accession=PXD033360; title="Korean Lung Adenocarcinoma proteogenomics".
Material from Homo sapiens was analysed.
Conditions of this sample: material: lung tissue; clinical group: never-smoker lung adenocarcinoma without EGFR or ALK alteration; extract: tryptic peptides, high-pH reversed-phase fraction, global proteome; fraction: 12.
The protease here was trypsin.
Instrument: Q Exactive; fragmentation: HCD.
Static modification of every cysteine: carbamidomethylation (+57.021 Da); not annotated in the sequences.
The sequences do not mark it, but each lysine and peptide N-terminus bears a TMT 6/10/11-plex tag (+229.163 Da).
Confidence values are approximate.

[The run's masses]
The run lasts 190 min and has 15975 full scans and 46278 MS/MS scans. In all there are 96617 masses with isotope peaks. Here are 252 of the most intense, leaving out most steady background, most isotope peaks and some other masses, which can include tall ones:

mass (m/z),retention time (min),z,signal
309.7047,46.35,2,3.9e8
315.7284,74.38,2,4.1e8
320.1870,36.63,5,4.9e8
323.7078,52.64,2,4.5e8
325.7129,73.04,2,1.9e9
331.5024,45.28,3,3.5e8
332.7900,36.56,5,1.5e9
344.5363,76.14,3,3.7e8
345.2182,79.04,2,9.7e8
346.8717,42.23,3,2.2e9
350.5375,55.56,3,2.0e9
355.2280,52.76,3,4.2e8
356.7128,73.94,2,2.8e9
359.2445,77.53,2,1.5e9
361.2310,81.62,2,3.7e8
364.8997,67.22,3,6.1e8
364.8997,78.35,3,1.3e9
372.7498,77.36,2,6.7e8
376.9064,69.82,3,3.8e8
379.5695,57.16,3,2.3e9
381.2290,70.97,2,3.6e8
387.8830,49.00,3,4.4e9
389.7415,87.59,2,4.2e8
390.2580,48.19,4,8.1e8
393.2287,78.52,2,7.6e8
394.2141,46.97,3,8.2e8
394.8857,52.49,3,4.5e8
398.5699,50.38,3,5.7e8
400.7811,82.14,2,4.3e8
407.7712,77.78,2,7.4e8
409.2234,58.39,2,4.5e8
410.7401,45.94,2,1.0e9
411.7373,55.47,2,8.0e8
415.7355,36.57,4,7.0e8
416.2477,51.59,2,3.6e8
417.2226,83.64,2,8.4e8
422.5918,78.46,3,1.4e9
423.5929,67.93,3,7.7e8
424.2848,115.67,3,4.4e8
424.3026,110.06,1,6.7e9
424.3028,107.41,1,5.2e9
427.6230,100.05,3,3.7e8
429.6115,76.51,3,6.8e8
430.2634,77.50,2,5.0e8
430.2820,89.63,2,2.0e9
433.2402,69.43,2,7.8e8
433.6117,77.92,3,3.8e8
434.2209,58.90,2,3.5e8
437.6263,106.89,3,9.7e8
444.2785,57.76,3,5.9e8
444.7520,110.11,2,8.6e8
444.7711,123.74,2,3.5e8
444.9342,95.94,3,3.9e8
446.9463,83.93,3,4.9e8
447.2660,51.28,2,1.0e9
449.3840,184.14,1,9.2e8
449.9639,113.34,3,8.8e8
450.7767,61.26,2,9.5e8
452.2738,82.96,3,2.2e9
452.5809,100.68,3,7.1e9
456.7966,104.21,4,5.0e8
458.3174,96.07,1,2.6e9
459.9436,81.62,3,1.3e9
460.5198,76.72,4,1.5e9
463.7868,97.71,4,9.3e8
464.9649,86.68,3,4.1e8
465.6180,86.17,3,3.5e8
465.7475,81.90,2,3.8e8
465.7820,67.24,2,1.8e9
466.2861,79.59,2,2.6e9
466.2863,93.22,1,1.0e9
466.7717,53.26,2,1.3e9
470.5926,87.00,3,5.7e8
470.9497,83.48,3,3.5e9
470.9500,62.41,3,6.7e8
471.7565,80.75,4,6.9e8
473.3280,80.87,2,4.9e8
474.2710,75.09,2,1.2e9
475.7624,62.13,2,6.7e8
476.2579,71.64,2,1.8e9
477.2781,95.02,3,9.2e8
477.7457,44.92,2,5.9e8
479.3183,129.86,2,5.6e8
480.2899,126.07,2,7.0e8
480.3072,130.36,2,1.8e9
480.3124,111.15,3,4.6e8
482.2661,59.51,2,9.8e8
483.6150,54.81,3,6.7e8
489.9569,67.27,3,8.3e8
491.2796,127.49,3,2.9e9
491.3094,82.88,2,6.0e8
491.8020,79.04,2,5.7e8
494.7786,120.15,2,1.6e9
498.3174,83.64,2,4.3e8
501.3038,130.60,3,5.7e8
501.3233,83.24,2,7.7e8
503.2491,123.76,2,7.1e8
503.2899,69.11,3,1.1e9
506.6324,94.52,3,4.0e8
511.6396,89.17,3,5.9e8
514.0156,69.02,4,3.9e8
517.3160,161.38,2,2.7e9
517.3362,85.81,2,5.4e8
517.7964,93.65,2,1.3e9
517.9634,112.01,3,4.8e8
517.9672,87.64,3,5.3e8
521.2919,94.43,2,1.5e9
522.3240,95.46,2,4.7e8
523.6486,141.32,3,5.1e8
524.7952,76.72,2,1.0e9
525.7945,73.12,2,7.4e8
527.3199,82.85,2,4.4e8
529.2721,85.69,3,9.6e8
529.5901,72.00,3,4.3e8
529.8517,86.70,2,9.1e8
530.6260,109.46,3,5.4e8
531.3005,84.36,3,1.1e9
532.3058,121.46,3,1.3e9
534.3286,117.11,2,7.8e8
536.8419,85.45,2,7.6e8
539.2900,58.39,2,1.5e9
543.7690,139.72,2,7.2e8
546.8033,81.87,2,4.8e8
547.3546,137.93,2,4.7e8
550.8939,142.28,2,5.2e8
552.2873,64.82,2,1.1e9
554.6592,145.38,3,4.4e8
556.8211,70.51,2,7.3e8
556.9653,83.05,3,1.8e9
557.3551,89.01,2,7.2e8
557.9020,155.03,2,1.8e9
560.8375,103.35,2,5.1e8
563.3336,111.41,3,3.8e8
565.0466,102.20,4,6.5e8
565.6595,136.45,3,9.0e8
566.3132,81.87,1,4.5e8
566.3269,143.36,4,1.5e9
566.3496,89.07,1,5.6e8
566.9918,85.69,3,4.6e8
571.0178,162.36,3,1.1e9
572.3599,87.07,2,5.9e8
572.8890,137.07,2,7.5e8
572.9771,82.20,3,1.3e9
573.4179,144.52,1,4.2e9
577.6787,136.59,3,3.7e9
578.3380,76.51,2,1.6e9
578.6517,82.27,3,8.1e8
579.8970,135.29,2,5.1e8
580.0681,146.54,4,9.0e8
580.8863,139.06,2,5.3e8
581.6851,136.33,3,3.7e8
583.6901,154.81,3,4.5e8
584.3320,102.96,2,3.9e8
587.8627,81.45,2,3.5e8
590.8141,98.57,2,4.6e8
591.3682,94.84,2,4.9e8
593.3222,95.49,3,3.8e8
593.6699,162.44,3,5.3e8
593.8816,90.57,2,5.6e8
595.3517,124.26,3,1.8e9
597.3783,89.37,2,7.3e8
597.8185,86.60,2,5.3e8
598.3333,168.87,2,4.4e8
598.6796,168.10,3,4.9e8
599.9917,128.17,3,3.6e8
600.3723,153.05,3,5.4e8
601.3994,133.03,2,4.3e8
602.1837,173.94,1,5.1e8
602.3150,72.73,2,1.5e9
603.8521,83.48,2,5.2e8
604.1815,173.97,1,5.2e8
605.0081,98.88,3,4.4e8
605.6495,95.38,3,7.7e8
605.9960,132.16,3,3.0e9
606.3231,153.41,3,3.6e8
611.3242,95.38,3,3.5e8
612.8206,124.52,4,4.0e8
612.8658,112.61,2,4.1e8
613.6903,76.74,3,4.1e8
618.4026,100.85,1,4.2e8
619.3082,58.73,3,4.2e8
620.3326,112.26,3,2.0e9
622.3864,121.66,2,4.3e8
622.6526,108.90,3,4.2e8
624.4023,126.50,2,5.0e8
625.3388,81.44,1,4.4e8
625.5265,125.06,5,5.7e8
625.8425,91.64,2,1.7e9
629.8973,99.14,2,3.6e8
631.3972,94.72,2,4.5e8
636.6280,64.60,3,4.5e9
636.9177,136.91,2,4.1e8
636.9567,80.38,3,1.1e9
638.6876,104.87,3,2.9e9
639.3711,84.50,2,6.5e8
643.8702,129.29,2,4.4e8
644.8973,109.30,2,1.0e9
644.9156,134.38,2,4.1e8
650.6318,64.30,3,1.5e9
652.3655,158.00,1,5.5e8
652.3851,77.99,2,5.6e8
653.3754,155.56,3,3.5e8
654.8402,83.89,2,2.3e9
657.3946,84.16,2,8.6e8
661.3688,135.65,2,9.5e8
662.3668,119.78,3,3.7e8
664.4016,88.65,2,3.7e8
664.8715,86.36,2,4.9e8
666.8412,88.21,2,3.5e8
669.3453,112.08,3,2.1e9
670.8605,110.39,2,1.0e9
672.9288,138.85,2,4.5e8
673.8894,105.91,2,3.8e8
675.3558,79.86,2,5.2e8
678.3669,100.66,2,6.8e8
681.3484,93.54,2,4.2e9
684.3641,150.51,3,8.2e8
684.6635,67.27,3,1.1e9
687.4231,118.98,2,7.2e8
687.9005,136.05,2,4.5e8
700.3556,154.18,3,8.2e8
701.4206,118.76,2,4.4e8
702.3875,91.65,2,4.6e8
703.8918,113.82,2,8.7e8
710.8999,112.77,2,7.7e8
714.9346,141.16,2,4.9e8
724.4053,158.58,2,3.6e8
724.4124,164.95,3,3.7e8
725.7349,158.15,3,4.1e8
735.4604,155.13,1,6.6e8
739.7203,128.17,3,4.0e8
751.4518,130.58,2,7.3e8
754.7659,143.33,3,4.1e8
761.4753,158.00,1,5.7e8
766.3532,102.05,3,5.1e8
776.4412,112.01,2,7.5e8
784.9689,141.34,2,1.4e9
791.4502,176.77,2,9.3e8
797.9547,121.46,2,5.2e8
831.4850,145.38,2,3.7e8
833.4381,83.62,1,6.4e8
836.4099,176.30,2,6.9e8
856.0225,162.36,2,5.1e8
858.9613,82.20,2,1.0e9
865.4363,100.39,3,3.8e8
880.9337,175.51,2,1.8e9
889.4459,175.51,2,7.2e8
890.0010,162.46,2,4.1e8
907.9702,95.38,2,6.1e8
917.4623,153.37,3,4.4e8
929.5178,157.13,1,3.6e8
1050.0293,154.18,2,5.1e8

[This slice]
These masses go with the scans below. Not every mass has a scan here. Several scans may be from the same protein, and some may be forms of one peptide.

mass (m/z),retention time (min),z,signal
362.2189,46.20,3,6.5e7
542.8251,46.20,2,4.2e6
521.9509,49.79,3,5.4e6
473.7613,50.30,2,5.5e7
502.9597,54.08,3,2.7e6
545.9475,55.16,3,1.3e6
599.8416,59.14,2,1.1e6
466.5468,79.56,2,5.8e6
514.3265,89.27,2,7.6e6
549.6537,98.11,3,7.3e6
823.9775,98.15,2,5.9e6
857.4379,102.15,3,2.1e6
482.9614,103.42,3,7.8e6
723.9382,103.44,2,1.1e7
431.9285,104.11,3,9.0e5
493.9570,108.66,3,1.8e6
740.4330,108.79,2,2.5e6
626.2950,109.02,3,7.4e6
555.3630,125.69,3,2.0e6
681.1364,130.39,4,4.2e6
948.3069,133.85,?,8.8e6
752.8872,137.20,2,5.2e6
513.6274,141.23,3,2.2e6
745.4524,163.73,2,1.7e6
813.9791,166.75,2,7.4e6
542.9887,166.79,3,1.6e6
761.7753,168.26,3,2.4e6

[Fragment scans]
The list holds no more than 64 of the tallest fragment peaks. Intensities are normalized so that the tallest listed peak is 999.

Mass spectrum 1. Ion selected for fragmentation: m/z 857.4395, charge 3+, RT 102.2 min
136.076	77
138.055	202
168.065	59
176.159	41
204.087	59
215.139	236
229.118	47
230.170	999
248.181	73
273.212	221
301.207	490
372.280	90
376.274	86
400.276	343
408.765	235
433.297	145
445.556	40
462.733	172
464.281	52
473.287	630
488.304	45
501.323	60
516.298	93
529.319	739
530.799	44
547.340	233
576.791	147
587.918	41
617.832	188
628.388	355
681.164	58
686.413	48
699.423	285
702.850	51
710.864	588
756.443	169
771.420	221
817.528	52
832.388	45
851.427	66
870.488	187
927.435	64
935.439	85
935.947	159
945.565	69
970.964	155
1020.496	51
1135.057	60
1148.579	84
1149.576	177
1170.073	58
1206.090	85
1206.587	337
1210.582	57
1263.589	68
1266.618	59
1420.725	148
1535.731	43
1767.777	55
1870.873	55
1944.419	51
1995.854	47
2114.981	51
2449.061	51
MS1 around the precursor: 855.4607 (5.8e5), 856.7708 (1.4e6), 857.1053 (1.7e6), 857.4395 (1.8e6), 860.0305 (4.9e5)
Top candidate: AVEVAGNYDGESSDELRNGK via the M+2 peak
Conf.: secure, 99%
Other contenders: none
From: Serine-protein kinase ATM (ATM, Q13315)
Fragment assignments: intact tag = 230.170, b_3 = 529.319, y_6^2 = 473.287, y_11^2 = 710.864, b_1 = 301.207, b_4 = 628.388, b_2 = 400.276, b_5 = 699.423, y_5^2 = 408.765, y_3 = 547.340, a_1 = 273.212, y_9^2 = 617.832, b_7 = 870.488, b_9 M+1 = 1149.576, b_6 = 756.443, y_15^2 M+1 = 935.947, y_16^2 = 970.964, y_11 = 1420.725, y_2 = 433.297, a_2 = 372.280, y_1 = 376.274, y_15^2 = 935.439, b_9 = 1148.579, immonium Y = 136.076, y_6 = 945.565, a_3 = 501.323, y_6-H2O^2 = 464.281, y_17^2 = 1020.496, y_4-NH3 = 686.413, internal VE = 229.118, y_7^2 = 530.799

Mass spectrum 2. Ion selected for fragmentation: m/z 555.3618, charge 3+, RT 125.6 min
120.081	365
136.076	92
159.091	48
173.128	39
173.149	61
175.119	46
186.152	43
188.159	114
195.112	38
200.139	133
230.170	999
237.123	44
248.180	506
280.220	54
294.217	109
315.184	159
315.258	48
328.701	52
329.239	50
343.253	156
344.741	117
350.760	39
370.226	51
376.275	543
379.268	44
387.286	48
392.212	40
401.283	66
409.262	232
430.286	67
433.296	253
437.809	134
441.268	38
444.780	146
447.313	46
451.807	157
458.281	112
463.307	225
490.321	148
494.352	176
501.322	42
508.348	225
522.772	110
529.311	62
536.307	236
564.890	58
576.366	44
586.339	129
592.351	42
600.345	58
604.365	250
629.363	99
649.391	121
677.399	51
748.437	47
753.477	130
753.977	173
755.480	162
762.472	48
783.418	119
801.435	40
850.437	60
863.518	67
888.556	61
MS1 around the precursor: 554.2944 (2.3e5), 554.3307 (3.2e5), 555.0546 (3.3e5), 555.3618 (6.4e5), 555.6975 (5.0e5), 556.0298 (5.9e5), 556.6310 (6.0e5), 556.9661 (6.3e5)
Top candidate: KLTTLLCK
Conf.: secure, 99%
Other contenders: none
From: Phosphatidylinositol 3,4,5-trisphosphate 5-phosphatase 1 (INPP5D, Q92835)
Fragment assignments: intact tag = 230.170, y_1 = 376.275, y_2 = 536.307, b_5^2 = 508.348, b_4^2 = 451.807, y_3 = 649.391, b_1^2 = 294.217, y_5 = 863.518, b_3^2 = 401.283, b_6^2 = 564.890, y_4 = 762.472, b_2^2 = 350.760

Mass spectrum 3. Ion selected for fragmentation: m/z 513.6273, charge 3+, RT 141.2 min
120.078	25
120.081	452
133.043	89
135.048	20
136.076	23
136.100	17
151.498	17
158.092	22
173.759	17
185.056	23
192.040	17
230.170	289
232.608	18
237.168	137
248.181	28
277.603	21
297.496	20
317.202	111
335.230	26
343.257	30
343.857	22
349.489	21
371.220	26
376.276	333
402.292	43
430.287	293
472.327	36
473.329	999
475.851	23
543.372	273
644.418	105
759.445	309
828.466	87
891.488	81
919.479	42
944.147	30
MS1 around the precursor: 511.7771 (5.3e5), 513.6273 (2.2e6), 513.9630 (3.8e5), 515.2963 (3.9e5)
Top candidate: SLLTDCFPK
Conf.: secure, 99%
Other contenders: none
From: Serine-protein kinase ATM (ATM, Q13315)
Fragment assignments: y_2 = 473.329, immonium F = 120.081, y_1 = 376.276, b_5 = 759.445, b_2 = 430.287, intact tag = 230.170, b_3 = 543.372, y_2^2 = 237.168, b_1 = 317.202, b_4 = 644.418, immonium C(cam) = 133.043, a_2 = 402.292, b_6 = 919.479

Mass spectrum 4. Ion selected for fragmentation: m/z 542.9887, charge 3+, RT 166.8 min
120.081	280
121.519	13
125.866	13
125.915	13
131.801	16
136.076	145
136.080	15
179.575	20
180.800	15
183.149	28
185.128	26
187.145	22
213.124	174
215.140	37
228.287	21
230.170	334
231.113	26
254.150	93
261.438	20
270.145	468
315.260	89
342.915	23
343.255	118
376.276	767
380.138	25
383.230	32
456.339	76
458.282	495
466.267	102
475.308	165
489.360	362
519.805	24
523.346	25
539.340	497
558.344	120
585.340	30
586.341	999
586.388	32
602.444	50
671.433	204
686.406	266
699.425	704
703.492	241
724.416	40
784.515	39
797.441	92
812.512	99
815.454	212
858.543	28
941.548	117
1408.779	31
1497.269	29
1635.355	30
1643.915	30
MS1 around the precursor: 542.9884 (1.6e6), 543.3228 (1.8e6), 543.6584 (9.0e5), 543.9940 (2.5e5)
Top candidate: LDQLIEFYK
Conf.: secure, 99%
Other contenders: none
From: Phosphatidylinositol 3,4,5-trisphosphate 5-phosphatase 1 (INPP5D, Q92835)
Fragment assignments: b_3 = 586.341, y_1 = 376.276, b_4 = 699.425, y_2 = 539.340, b_2 = 458.282, intact tag = 230.170, immonium F = 120.081, y_3 = 686.406, y_4 = 815.454, a_4 = 671.433, immonium Y = 136.076, a_3 = 558.344, b_1 = 343.255, b_6 = 941.548, b_5 = 812.512, y_4-H2O = 797.441, a_1 = 315.260, a_5 = 784.515, y_7^2 = 585.340

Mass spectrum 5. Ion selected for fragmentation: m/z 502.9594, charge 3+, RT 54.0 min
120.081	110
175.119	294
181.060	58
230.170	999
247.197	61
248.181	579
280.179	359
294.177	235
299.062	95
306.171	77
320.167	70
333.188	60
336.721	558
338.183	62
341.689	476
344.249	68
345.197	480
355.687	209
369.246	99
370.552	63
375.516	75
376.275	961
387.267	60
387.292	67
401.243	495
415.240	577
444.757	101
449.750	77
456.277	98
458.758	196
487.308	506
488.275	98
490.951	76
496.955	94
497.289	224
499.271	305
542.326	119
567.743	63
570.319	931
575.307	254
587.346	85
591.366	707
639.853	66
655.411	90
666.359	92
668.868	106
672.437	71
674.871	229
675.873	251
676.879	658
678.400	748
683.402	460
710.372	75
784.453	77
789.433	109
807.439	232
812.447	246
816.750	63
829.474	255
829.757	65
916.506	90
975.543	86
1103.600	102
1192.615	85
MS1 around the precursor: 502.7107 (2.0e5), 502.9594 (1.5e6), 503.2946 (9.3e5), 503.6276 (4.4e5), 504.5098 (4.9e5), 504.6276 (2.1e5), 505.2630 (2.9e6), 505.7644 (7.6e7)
Top candidate: RSNLESSQK
Conf.: secure, 99%
Other contenders: none
From: Serine-protein kinase ATM (ATM, Q13315)
Fragment assignments: intact tag = 230.170, y_1 = 376.275, b_3-NH3 = 570.319, y_4 = 678.400, y_3 = 591.366, b_5^2 = 415.240, y_2-NH3 = 487.308, b_4-NH3 = 683.402, b_5 = 829.474, b_5-NH3 = 812.447, b_3^2 = 294.177, y_5 = 807.439, prec-NH3^3 = 497.289, b_6^2 = 458.758, y_5-H2O = 789.433, y_8-H2O = 1103.600, b_2-NH3 = 456.277, prec-H2O^3 = 496.955, b_6 = 916.506, b_3 = 587.346, b_6-H2O^2 = 449.750

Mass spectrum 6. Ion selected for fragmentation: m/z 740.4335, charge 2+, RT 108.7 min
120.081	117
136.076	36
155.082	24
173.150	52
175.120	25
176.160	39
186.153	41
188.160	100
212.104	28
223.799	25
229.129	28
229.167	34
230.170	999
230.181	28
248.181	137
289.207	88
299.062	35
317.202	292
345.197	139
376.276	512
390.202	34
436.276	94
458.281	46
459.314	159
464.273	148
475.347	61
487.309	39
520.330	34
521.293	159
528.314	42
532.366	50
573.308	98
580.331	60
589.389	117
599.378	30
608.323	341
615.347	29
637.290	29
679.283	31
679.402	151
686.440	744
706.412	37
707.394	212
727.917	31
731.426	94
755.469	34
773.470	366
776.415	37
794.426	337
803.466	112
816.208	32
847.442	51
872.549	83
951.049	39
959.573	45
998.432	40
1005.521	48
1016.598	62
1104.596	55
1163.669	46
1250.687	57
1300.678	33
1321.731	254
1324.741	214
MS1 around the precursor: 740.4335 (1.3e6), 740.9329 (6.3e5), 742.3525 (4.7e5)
Top candidate: SFGSVSPGGVK
Conf.: secure, 99%
Other contenders: none
From: Band 4.1-like protein 3 (EPB41L3, Q9Y2J2)
Fragment assignments: intact tag = 230.170, y_5 = 686.440, y_1 = 376.276, y_6 = 773.470, b_4 = 608.323, b_6 = 794.426, b_1 = 317.202, b_5 = 707.394, b_3 = 521.293, a_5 = 679.402, b_2 = 464.273, y_4 = 589.389, immonium F = 120.081, prec-H2O^2 = 731.426, a_2 = 436.276, a_1 = 289.207, y_7 = 872.549, y_9 = 1016.598, y_2 = 475.347, a_4 = 580.331, b_10 = 1104.596, y_3 = 532.366, b_9 = 1005.521, y_10 = 1163.669, y_8 = 959.573, b_6-H2O = 776.415, y_6-H2O = 755.469, internal PGG = 212.104, internal PG = 155.082

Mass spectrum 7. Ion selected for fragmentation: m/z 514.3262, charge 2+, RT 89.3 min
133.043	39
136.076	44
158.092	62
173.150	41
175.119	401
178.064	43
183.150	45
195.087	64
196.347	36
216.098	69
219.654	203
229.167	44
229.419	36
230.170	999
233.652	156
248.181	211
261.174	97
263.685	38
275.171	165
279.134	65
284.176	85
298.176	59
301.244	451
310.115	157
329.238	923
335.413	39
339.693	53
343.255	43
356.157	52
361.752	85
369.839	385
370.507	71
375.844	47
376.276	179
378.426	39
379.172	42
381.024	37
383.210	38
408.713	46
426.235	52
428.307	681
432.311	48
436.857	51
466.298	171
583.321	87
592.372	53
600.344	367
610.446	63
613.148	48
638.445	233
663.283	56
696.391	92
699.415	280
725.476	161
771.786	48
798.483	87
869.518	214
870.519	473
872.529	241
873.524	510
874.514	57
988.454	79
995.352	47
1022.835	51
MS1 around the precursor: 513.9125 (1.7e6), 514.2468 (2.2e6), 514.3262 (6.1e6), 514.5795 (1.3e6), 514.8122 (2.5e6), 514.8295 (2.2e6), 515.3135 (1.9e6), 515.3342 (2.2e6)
Top candidate: VVPLSQR
Conf.: probable, 90%
Other contenders: none
From: Serine-protein kinase ATM (ATM, Q13315)
Fragment assignments: intact tag = 230.170, b_1 = 329.238, b_2 = 428.307, a_1 = 301.244, y_1 = 175.119, y_5 = 600.344, y_6 = 699.415, b_4 = 638.445, b_5 = 725.476, y_5-NH3 = 583.321, a_4 = 610.446, y_1-NH3 = 158.092, internal PLS = 298.176, internal PLSQ = 426.235

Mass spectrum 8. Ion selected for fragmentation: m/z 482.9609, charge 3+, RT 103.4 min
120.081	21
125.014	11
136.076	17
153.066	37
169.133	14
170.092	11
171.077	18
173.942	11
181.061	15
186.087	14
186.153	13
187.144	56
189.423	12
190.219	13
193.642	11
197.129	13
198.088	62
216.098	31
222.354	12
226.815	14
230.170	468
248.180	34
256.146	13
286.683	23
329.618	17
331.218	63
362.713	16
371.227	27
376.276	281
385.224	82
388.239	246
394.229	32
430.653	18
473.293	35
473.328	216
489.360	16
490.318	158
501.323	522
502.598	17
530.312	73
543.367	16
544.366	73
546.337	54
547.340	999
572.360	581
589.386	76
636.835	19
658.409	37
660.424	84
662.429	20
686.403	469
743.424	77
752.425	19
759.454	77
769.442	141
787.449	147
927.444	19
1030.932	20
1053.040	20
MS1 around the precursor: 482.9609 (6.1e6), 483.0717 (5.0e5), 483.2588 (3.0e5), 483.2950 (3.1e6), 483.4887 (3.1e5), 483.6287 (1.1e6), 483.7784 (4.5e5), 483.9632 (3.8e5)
Top candidate: TGIANTLGNK
Conf.: secure, 99%
Other contenders: none
From: Phosphatidylinositol 3,4,5-trisphosphate 5-phosphatase 1 (INPP5D, Q92835) (or a close relative)
Fragment assignments: y_3 = 547.340, b_4 = 572.360, b_3 = 501.323, b_5 = 686.403, intact tag = 230.170, y_1 = 376.276, b_2 = 388.239, a_3 = 473.328, y_2 = 490.318, b_6 = 787.449, b_6-H2O = 769.442, y_4 = 660.424, a_6 = 759.454, a_4 = 544.366, b_1 = 331.218, internal NT-H2O = 198.088, a_5 = 658.409, y_2-NH3 = 473.293, internal NT = 216.098, internal AN = 186.087

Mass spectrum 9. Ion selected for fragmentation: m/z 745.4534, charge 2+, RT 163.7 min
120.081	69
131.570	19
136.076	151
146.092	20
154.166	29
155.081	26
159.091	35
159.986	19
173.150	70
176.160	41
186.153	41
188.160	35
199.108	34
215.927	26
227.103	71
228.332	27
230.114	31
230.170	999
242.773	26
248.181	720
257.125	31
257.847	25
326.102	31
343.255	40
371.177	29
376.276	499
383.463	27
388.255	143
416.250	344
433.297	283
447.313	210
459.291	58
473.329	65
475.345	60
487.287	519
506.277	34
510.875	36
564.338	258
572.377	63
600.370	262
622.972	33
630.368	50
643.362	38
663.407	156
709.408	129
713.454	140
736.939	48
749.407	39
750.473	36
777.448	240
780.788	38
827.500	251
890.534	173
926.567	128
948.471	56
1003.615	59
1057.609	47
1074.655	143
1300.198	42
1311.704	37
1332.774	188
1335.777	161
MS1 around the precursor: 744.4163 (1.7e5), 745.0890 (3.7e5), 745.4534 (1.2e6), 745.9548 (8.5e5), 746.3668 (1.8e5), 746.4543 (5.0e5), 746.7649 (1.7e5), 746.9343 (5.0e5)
Top candidate: WAILNVMGK
Conf.: secure, 99%
Other contenders: none
From: Serine-protein kinase ATM (ATM, Q13315)
Fragment assignments: intact tag = 230.170, b_2 = 487.287, y_1 = 376.276, b_1 = 416.250, y_2 = 433.297, b_3 = 600.370, y_3 = 564.338, b_5 = 827.500, y_5 = 777.448, y_6 = 890.534, y_4 = 663.407, a_1 = 388.255, y_8 = 1074.655, b_4 = 713.454, b_6 = 926.567, a_3 = 572.377, y_7 = 1003.615, a_2 = 459.291, prec-NH3^2 = 736.939, b_7 = 1057.609, immonium W = 159.091

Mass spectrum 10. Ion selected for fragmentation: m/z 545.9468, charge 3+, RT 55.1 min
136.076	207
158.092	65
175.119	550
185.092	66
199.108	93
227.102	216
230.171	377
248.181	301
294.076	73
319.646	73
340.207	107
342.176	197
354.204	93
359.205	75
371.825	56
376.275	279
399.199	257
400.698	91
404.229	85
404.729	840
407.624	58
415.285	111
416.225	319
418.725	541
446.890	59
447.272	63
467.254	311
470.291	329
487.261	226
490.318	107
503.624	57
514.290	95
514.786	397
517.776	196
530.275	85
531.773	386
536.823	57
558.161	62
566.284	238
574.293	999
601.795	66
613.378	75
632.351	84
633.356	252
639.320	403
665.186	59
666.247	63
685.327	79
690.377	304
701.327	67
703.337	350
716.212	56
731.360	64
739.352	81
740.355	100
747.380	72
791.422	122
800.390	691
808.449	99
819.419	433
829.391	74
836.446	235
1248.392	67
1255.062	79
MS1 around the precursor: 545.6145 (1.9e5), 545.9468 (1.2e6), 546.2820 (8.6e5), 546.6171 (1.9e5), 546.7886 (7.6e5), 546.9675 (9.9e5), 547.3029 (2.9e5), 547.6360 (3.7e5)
Top candidate: RTYGEPESAGPSR
Conf.: secure, 99%
Other contenders: none
From: Emerin (EMD, P50402)
Fragment assignments: y_6 = 574.293, y_8 = 800.390, y_1 = 175.119, b_5^2 = 418.725, b_5-NH3 = 819.419, b_10^2 = 639.320, b_7^2 = 531.773, intact tag = 230.171, y_7 = 703.337, b_2-NH3 = 470.291, y_4 = 416.225, b_6^2 = 467.254, b_4-NH3 = 690.377, y_4-NH3 = 399.199, b_3-NH3 = 633.356, b_8-H2O^2 = 566.284, b_5 = 836.446, y_5 = 487.261, internal EP = 227.102, immonium Y = 136.076, y_3-NH3 = 342.176, a_5 = 808.449, internal EP-CO = 199.108, b_4^2 = 354.204, y_8^2 = 400.698, y_7-H2O = 685.327, y_3 = 359.205, internal PS = 185.092, y_1-NH3 = 158.092, b_12^2 = 731.360

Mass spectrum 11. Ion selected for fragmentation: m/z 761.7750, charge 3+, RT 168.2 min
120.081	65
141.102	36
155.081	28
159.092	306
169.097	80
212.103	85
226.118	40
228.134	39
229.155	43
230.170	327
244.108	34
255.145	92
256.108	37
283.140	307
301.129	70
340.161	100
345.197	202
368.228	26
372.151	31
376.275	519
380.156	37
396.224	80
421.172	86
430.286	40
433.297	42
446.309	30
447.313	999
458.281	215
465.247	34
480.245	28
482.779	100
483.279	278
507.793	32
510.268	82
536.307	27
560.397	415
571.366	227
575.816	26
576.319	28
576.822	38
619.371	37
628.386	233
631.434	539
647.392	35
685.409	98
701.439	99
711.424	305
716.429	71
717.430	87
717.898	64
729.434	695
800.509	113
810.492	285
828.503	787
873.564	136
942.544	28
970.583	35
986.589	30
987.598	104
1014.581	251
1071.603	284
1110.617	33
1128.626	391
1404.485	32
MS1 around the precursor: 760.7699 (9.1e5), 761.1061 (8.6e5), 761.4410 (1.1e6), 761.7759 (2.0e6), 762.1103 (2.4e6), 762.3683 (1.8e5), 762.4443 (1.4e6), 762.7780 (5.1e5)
Top candidate: DLLGTVWGGPANLEAIAK
Conf.: secure, 99%
Other contenders: none
From: Ethylmalonyl-CoA decarboxylase (ECHDC1, Q9NTX5)
Fragment assignments: y_2 = 447.313, b_6 = 828.503, b_5 = 729.434, y_4 = 631.434, y_1 = 376.275, y_3 = 560.397, b_9 = 1128.626, intact tag = 230.170, internal PAN = 283.140, immonium W = 159.092, b_5-H2O = 711.424, b_6-H2O = 810.492, b_8 = 1071.603, b_7 = 1014.581, b_4 = 628.386, b_3 = 571.366, b_2 = 458.281, b_1 = 345.197, y_6 = 873.564, a_6 = 800.509, y_7 = 987.598, internal GPAN = 340.161, a_5 = 701.439, internal GGP = 212.103, internal PANL = 396.224, internal PA = 169.097, internal WGG = 301.129, internal GPA = 226.118, a_2 = 430.286, internal NL = 228.134, internal PA-CO = 141.102, y_7-NH3 = 970.583, internal WG = 244.108, b_9-H2O = 1110.617, a_7 = 986.589, internal GP = 155.081

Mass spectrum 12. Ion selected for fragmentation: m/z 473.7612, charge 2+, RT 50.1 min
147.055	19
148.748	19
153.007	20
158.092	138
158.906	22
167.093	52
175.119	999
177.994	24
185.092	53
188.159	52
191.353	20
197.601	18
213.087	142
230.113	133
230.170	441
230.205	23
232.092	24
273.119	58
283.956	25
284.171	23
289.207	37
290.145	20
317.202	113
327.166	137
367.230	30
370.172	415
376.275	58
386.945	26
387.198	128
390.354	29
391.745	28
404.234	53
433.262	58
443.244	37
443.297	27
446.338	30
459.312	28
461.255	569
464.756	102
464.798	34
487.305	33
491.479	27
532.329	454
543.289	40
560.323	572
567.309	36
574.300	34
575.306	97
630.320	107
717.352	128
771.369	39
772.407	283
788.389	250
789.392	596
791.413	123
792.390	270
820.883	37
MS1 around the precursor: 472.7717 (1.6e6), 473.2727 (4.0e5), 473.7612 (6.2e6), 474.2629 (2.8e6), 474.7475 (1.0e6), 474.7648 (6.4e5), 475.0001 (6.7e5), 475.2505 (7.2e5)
Top candidate: SSGVPDR
Conf.: secure, 99%
Other contenders: none
From: Immunoglobulin lambda variable 8-61 (IGLV8-61, A0A075B6I0)
Fragment assignments: y_1 = 175.119, b_4 = 560.323, b_3 = 461.255, a_4 = 532.329, intact tag = 230.170, y_3-NH3 = 370.172, b_6 = 772.407, internal PD = 213.087, y_1-NH3 = 158.092, y_3 = 387.198, b_1 = 317.202, y_6 = 630.320, prec-H2O^2 = 464.756, a_3 = 433.262, y_2-NH3 = 273.119, internal PD-CO = 185.092, b_2 = 404.234, y_5 = 543.289, a_1 = 289.207, b_3-H2O = 443.244, y_2 = 290.145

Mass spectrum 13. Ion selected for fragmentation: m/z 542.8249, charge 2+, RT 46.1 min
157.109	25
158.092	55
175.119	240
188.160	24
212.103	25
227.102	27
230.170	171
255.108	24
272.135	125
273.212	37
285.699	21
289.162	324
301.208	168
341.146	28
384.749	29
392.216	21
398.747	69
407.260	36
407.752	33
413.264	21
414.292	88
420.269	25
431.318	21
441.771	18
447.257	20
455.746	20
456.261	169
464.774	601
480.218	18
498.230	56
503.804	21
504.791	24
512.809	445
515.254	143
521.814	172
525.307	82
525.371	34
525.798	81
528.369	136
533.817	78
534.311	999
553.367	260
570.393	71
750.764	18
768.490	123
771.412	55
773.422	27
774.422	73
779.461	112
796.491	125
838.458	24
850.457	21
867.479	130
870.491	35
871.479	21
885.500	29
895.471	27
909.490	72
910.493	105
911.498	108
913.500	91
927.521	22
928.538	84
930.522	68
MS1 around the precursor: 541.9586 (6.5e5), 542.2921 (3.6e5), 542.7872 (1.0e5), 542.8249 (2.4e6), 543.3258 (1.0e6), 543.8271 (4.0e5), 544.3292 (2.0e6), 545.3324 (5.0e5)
Top candidate: AIRPENR
Conf.: probable, 90%
Other contenders: none
From: Emerin (EMD, P50402)
Fragment assignments: prec-NH3^2 = 534.311, y_2 = 289.162, b_3-NH3 = 553.367, y_1 = 175.119, intact tag = 230.170, b_1 = 301.208, y_4 = 515.254, b_5 = 796.491, y_2-NH3 = 272.135, a_5 = 768.490, b_5-NH3 = 779.461, b_2 = 414.292, prec-H2O^2 = 533.817, b_3 = 570.393, b_5^2 = 398.747, y_4-NH3 = 498.230, y_1-NH3 = 158.092, a_1 = 273.212, internal PEN = 341.146, internal PE = 227.102, y_1-H2O = 157.109, b_6-NH3^2 = 447.257

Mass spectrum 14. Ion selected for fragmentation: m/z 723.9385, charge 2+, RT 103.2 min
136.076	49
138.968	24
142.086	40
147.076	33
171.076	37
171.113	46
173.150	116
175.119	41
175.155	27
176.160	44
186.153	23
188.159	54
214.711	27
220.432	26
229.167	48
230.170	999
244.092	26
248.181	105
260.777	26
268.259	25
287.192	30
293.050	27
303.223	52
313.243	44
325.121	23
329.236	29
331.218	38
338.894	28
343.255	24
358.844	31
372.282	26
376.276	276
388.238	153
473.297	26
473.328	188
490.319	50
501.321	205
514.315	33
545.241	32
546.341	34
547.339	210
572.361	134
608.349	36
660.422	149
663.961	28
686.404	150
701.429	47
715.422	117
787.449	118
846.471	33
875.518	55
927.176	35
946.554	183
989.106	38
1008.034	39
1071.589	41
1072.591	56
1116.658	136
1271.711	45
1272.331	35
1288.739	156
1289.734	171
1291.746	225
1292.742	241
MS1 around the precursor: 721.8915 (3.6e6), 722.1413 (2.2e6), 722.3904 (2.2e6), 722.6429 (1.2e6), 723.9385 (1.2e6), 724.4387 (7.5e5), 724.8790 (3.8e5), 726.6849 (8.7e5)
The same neutral mass as scan 8, at another charge and at about the same time. The peaks in common include that scan's b_3, b_4, b_5, b_6, y_1, y_2, y_3 and y_4.
Top candidate: TGIANTLGNK
Conf.: secure, 99%
Other contenders: none
From: Phosphatidylinositol 3,4,5-trisphosphate 5-phosphatase 1 (INPP5D, Q92835) (or a close relative)
Fragment assignments: intact tag = 230.170, y_1 = 376.276, y_3 = 547.339, b_3 = 501.321, a_3 = 473.328, y_7 = 946.554, b_2 = 388.238, b_5 = 686.404, y_4 = 660.422, y_9 = 1116.658, b_4 = 572.361, b_6 = 787.449, prec-NH3^2 = 715.422, y_6 = 875.518, a_1 = 303.223, y_2 = 490.319, internal GI = 171.113, b_9 = 1071.589, b_1 = 331.218, y_2-NH3 = 473.297

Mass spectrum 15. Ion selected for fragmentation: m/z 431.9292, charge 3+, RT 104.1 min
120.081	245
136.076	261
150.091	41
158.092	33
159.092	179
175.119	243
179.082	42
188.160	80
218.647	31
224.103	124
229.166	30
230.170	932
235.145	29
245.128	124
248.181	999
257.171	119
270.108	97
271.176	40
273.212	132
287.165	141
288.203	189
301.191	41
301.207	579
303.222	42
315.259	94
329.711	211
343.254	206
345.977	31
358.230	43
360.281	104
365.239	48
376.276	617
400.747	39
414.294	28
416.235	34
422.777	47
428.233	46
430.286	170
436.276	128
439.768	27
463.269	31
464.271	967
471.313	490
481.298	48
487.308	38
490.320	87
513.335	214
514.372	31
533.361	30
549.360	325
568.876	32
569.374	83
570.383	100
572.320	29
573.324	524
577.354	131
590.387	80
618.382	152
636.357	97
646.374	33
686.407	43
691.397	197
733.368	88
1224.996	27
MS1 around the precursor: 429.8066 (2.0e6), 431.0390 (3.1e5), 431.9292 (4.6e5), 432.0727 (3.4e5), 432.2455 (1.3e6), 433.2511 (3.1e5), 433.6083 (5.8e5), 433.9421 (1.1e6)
Top candidate: AGLHYFK
Conf.: outside chance, 30%
Other contenders: none
From: Protein FAM135A (FAM135A, Q9P2D6), if the peptide is right
Fragment assignments: intact tag = 230.170, y_1 = 376.276, b_1 = 301.207, b_3 = 471.313, immonium Y = 136.076, immonium F = 120.081, a_1 = 273.212, y_3 = 686.407, b_2 = 358.230

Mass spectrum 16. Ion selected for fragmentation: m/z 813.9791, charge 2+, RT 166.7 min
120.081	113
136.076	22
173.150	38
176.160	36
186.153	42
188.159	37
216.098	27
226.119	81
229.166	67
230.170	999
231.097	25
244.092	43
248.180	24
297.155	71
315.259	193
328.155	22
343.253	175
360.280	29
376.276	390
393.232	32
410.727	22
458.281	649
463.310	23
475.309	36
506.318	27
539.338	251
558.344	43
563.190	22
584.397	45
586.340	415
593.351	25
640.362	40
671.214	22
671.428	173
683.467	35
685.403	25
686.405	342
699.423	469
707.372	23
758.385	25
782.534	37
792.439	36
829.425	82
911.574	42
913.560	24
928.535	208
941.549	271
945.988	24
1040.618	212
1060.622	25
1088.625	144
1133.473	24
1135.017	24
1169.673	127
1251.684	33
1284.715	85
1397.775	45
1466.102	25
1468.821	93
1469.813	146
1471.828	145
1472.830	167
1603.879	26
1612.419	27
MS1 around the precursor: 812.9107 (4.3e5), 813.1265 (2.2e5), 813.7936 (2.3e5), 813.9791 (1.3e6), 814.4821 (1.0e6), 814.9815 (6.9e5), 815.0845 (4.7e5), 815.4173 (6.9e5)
The same neutral mass as scan 4, in a different charge state and at about the same time. Recurring here: scan 4's b_1, b_2, b_3, b_4, b_6, y_1, y_2 and y_3.
Top candidate: LDQLIEFYK
Conf.: secure, 99%
Other contenders: none
From: Phosphatidylinositol 3,4,5-trisphosphate 5-phosphatase 1 (INPP5D, Q92835)
Fragment assignments: intact tag = 230.170, b_2 = 458.281, b_4 = 699.423, b_3 = 586.340, y_1 = 376.276, y_3 = 686.405, b_6 = 941.549, y_2 = 539.338, y_5 = 928.535, a_1 = 315.259, b_1 = 343.253, a_4 = 671.428, b_7 = 1088.625, y_7 = 1169.673, immonium F = 120.081, y_8 = 1284.715, internal DQ = 244.092, a_3 = 558.344, b_8 = 1251.684, internal DQ-CO = 216.098, a_7 = 1060.622, a_6 = 913.560, immonium Y = 136.076

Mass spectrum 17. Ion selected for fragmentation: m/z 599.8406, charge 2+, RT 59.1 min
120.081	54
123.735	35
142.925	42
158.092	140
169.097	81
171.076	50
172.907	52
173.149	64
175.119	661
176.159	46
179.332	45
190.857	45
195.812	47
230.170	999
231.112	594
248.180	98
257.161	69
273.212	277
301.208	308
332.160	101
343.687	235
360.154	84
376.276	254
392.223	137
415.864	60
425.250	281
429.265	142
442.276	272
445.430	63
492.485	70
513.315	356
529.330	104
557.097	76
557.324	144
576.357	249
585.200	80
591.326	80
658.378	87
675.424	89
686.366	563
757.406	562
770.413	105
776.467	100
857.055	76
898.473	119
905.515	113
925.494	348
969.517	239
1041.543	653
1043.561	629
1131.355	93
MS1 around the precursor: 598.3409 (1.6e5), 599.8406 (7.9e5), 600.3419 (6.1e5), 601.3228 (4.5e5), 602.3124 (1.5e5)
Top candidate: AQQEAPAVR
Conf.: secure, 99%
Other contenders: none
From: Probable ATP-dependent RNA helicase DDX28 (DDX28, Q9NUL7)
Fragment assignments: intact tag = 230.170, y_1 = 175.119, b_4 = 686.366, b_5 = 757.406, y_5 = 513.315, b_7 = 925.494, b_1 = 301.208, y_4-NH3 = 425.250, a_1 = 273.212, y_4 = 442.276, b_3 = 557.324, b_2 = 429.265, y_1-NH3 = 158.092, y_8 = 898.473, y_7 = 770.413, a_3 = 529.330, internal AP = 169.097, prec-NH3^2 = 591.326, y_5^2 = 257.161

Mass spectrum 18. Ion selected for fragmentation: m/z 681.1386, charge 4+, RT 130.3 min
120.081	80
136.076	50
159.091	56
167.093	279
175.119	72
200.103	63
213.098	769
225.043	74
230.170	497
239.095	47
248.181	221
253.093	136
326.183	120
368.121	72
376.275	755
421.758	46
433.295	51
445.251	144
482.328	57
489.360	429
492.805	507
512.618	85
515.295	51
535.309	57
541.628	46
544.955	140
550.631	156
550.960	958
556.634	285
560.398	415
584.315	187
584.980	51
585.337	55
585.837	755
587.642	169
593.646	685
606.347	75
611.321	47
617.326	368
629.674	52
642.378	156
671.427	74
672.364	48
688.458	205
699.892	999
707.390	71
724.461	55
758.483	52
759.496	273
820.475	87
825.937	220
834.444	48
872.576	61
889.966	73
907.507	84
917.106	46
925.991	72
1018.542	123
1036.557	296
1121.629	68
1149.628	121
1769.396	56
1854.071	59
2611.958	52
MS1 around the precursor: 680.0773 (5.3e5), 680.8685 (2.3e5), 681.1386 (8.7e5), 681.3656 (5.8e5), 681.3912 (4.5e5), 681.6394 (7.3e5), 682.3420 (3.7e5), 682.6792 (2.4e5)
Top candidate: RIVITGDADIDHDQALAQAIK
Conf.: secure, 99%
Other contenders: none
From: Band 4.1-like protein 3 (EPB41L3, Q9Y2J2)
Fragment assignments: b_11^2 = 699.892, b_13^3 = 550.960, y_1 = 376.275, b_9^2 = 585.837, b_14^3 = 593.646, b_7^2 = 492.805, intact tag = 230.170, y_2 = 489.360, y_3 = 560.398, b_15^3 = 617.326, y_5 = 759.496, b_13^2 = 825.937, y_4 = 688.458, b_10^2 = 642.378, internal DH = 253.093, b_12^3 = 512.618, y_4-NH3 = 671.427, b_14^2 = 889.966, internal DHD = 368.121, internal QA = 200.103, y_6 = 872.576, b_2-NH3 = 482.328, y_9-NH3^2 = 585.337

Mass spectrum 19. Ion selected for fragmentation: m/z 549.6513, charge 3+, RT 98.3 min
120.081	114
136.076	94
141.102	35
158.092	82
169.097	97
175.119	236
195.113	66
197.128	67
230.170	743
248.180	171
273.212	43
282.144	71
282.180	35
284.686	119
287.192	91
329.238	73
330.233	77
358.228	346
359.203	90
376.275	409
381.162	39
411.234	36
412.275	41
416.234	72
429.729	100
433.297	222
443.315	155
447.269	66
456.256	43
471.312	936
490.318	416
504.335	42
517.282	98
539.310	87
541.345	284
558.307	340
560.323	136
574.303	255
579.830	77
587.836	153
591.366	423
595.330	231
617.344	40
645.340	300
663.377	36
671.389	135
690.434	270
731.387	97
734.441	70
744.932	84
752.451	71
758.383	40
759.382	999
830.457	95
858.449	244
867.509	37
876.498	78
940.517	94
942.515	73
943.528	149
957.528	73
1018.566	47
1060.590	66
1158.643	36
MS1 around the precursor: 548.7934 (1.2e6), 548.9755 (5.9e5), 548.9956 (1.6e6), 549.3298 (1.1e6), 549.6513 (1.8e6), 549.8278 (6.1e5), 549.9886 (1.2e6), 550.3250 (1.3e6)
Top candidate: ADTGANVVVTGGK
Conf.: secure, 99%
Other contenders: none
From: T-complex protein 1 subunit theta (CCT8, P50990)
Fragment assignments: b_6 = 759.382, intact tag = 230.170, y_4 = 591.366, y_3 = 490.318, y_1 = 376.275, b_5 = 645.340, y_5 = 690.434, b_4 = 574.303, b_7 = 858.449, y_2 = 433.297, b_3 = 517.282, a_6 = 731.387, a_7 = 830.457, b_8 = 957.528, b_2 = 416.234, a_1 = 273.212, a_5 = 617.344

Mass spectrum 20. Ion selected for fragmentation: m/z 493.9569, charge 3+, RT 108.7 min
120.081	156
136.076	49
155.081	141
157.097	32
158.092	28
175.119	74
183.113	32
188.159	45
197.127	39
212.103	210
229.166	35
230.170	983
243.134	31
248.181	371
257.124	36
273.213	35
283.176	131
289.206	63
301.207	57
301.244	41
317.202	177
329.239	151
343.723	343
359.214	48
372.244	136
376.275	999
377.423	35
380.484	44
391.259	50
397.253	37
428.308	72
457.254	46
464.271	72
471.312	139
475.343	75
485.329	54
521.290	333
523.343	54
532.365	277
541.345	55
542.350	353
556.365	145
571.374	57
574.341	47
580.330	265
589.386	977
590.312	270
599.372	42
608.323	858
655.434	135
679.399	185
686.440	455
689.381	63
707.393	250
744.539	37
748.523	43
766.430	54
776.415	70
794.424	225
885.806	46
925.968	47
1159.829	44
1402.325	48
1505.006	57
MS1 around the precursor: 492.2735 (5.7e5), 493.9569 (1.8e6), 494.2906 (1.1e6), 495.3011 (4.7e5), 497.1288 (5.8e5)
Same neutral mass as scan 6, in a different charge state and at about the same time. Shared peaks include that scan's b_4, b_5, b_6, y_1, y_2, y_3, y_4 and y_5.
Top candidate: SFGSVSPGGVK
Conf.: secure, 99%
Other contenders: none
From: Band 4.1-like protein 3 (EPB41L3, Q9Y2J2)
Fragment assignments: y_1 = 376.275, intact tag = 230.170, y_4 = 589.386, b_4 = 608.323, y_5 = 686.440, y_5^2 = 343.723, b_3 = 521.290, y_3 = 532.365, b_4-H2O = 590.312, a_4 = 580.330, b_5 = 707.393, b_6 = 794.424, internal PGG = 212.103, a_5 = 679.399, b_1 = 317.202, immonium F = 120.081, internal PG = 155.081, y_2 = 475.343, b_2 = 464.271, b_6-H2O = 776.415, a_1 = 289.206, b_5-H2O = 689.381, y_4-H2O = 571.374, a_6 = 766.430, internal GV = 157.097

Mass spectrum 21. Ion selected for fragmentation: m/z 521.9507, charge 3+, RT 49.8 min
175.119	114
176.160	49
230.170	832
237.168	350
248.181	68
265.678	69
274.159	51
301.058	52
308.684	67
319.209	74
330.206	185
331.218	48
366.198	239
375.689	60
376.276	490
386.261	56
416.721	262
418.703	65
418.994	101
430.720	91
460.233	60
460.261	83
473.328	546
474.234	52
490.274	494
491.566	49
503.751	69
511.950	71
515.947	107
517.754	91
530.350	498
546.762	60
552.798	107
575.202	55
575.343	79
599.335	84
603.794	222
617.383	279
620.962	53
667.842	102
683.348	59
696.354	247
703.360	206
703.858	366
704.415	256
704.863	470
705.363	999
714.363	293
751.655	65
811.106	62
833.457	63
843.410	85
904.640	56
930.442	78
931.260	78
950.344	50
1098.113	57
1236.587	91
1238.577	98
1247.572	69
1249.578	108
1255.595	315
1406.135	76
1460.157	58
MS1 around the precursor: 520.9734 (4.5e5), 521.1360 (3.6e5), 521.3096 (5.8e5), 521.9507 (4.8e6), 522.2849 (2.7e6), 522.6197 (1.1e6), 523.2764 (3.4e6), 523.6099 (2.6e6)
Top candidate: TERDESSGPK
Conf.: secure, 99%
Other contenders: none
From: Phosphatidylinositol 3,4,5-trisphosphate 5-phosphatase 1 (INPP5D, Q92835)
Fragment assignments: intact tag = 230.170, y_2 = 473.328, y_3 = 530.350, y_1 = 376.276, y_2^2 = 237.168, b_4-NH3 = 714.363, y_4 = 617.383, y_5 = 704.415, b_4^2 = 366.198, y_8^2 = 552.798, prec-H2O^3 = 515.947, b_7^2 = 517.754, b_5^2 = 430.720, b_5-NH3 = 843.410, b_3-NH3 = 599.335, b_2 = 460.261, b_6-NH3 = 930.442, y_3^2 = 265.678, b_3^2 = 308.684, y_6 = 833.457, b_6^2 = 474.234, b_1 = 331.218

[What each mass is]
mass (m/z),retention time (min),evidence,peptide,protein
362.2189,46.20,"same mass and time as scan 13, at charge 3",AIRPENR,EMD
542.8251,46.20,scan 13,AIRPENR,EMD
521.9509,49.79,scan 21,TERDESSGPK,INPP5D
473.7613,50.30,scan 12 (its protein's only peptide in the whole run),SSGVPDR,IGLV8-61 (rests on one peptide)
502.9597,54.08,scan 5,RSNLESSQK,ATM
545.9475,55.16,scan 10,RTYGEPESAGPSR,EMD
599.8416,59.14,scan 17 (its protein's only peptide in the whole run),AQQEAPAVR,DDX28 (rests on one peptide)
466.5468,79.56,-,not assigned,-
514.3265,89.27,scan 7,VVPLSQR,ATM
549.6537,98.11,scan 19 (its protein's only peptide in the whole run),ADTGANVVVTGGK,CCT8 (rests on one peptide)
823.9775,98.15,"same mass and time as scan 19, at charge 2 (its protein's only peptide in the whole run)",ADTGANVVVTGGK,CCT8 (rests on one peptide)
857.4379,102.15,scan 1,AVEVAGNYDGESSDELRNGK via the M+2 peak,ATM
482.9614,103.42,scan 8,TGIANTLGNK,INPP5D (or a close relative)
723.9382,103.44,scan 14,TGIANTLGNK,INPP5D (or a close relative)
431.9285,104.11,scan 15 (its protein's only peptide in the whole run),AGLHYFK (only a guess),"FAM135A, if the peptide is right (rests on one peptide)"
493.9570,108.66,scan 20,SFGSVSPGGVK,EPB41L3
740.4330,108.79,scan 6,SFGSVSPGGVK,EPB41L3
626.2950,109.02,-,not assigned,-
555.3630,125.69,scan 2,KLTTLLCK,INPP5D
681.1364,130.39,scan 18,RIVITGDADIDHDQALAQAIK,EPB41L3
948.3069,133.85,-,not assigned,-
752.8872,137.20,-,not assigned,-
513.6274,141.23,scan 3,SLLTDCFPK,ATM
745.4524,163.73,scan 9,WAILNVMGK,ATM
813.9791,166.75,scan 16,LDQLIEFYK,INPP5D
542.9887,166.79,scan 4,LDQLIEFYK,INPP5D
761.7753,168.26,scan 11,DLLGTVWGGPANLEAIAK,ECHDC1

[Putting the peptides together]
- Scans 1, 3, 5, 7 and 9: 5 peptides of Serine-protein kinase ATM (ATM, Q13315). These scans cover residues 469-477, 1058-1066, 1281-1289, 2364-2383 and 2757-2763 of its 3056 residues.
- Scans 2, 4, 8, 14, 16 and 21: 4 peptides of Phosphatidylinositol 3,4,5-trisphosphate 5-phosphatase 1 (INPP5D, Q92835). These scans cover residues 79-87, 211-218, 512-521 and 870-879 of its 1189 residues. 1 of the peptides could also come from a close relative.
- Scans 6, 18 and 20: 2 peptides of Band 4.1-like protein 3 (EPB41L3, Q9Y2J2). These scans cover residues 957-967 and 1038-1058 of its 1087 residues.
- Scans 10 and 13: 2 peptides of Emerin (EMD, P50402). These scans cover residues 103-115 and 205-211 of its 254 residues.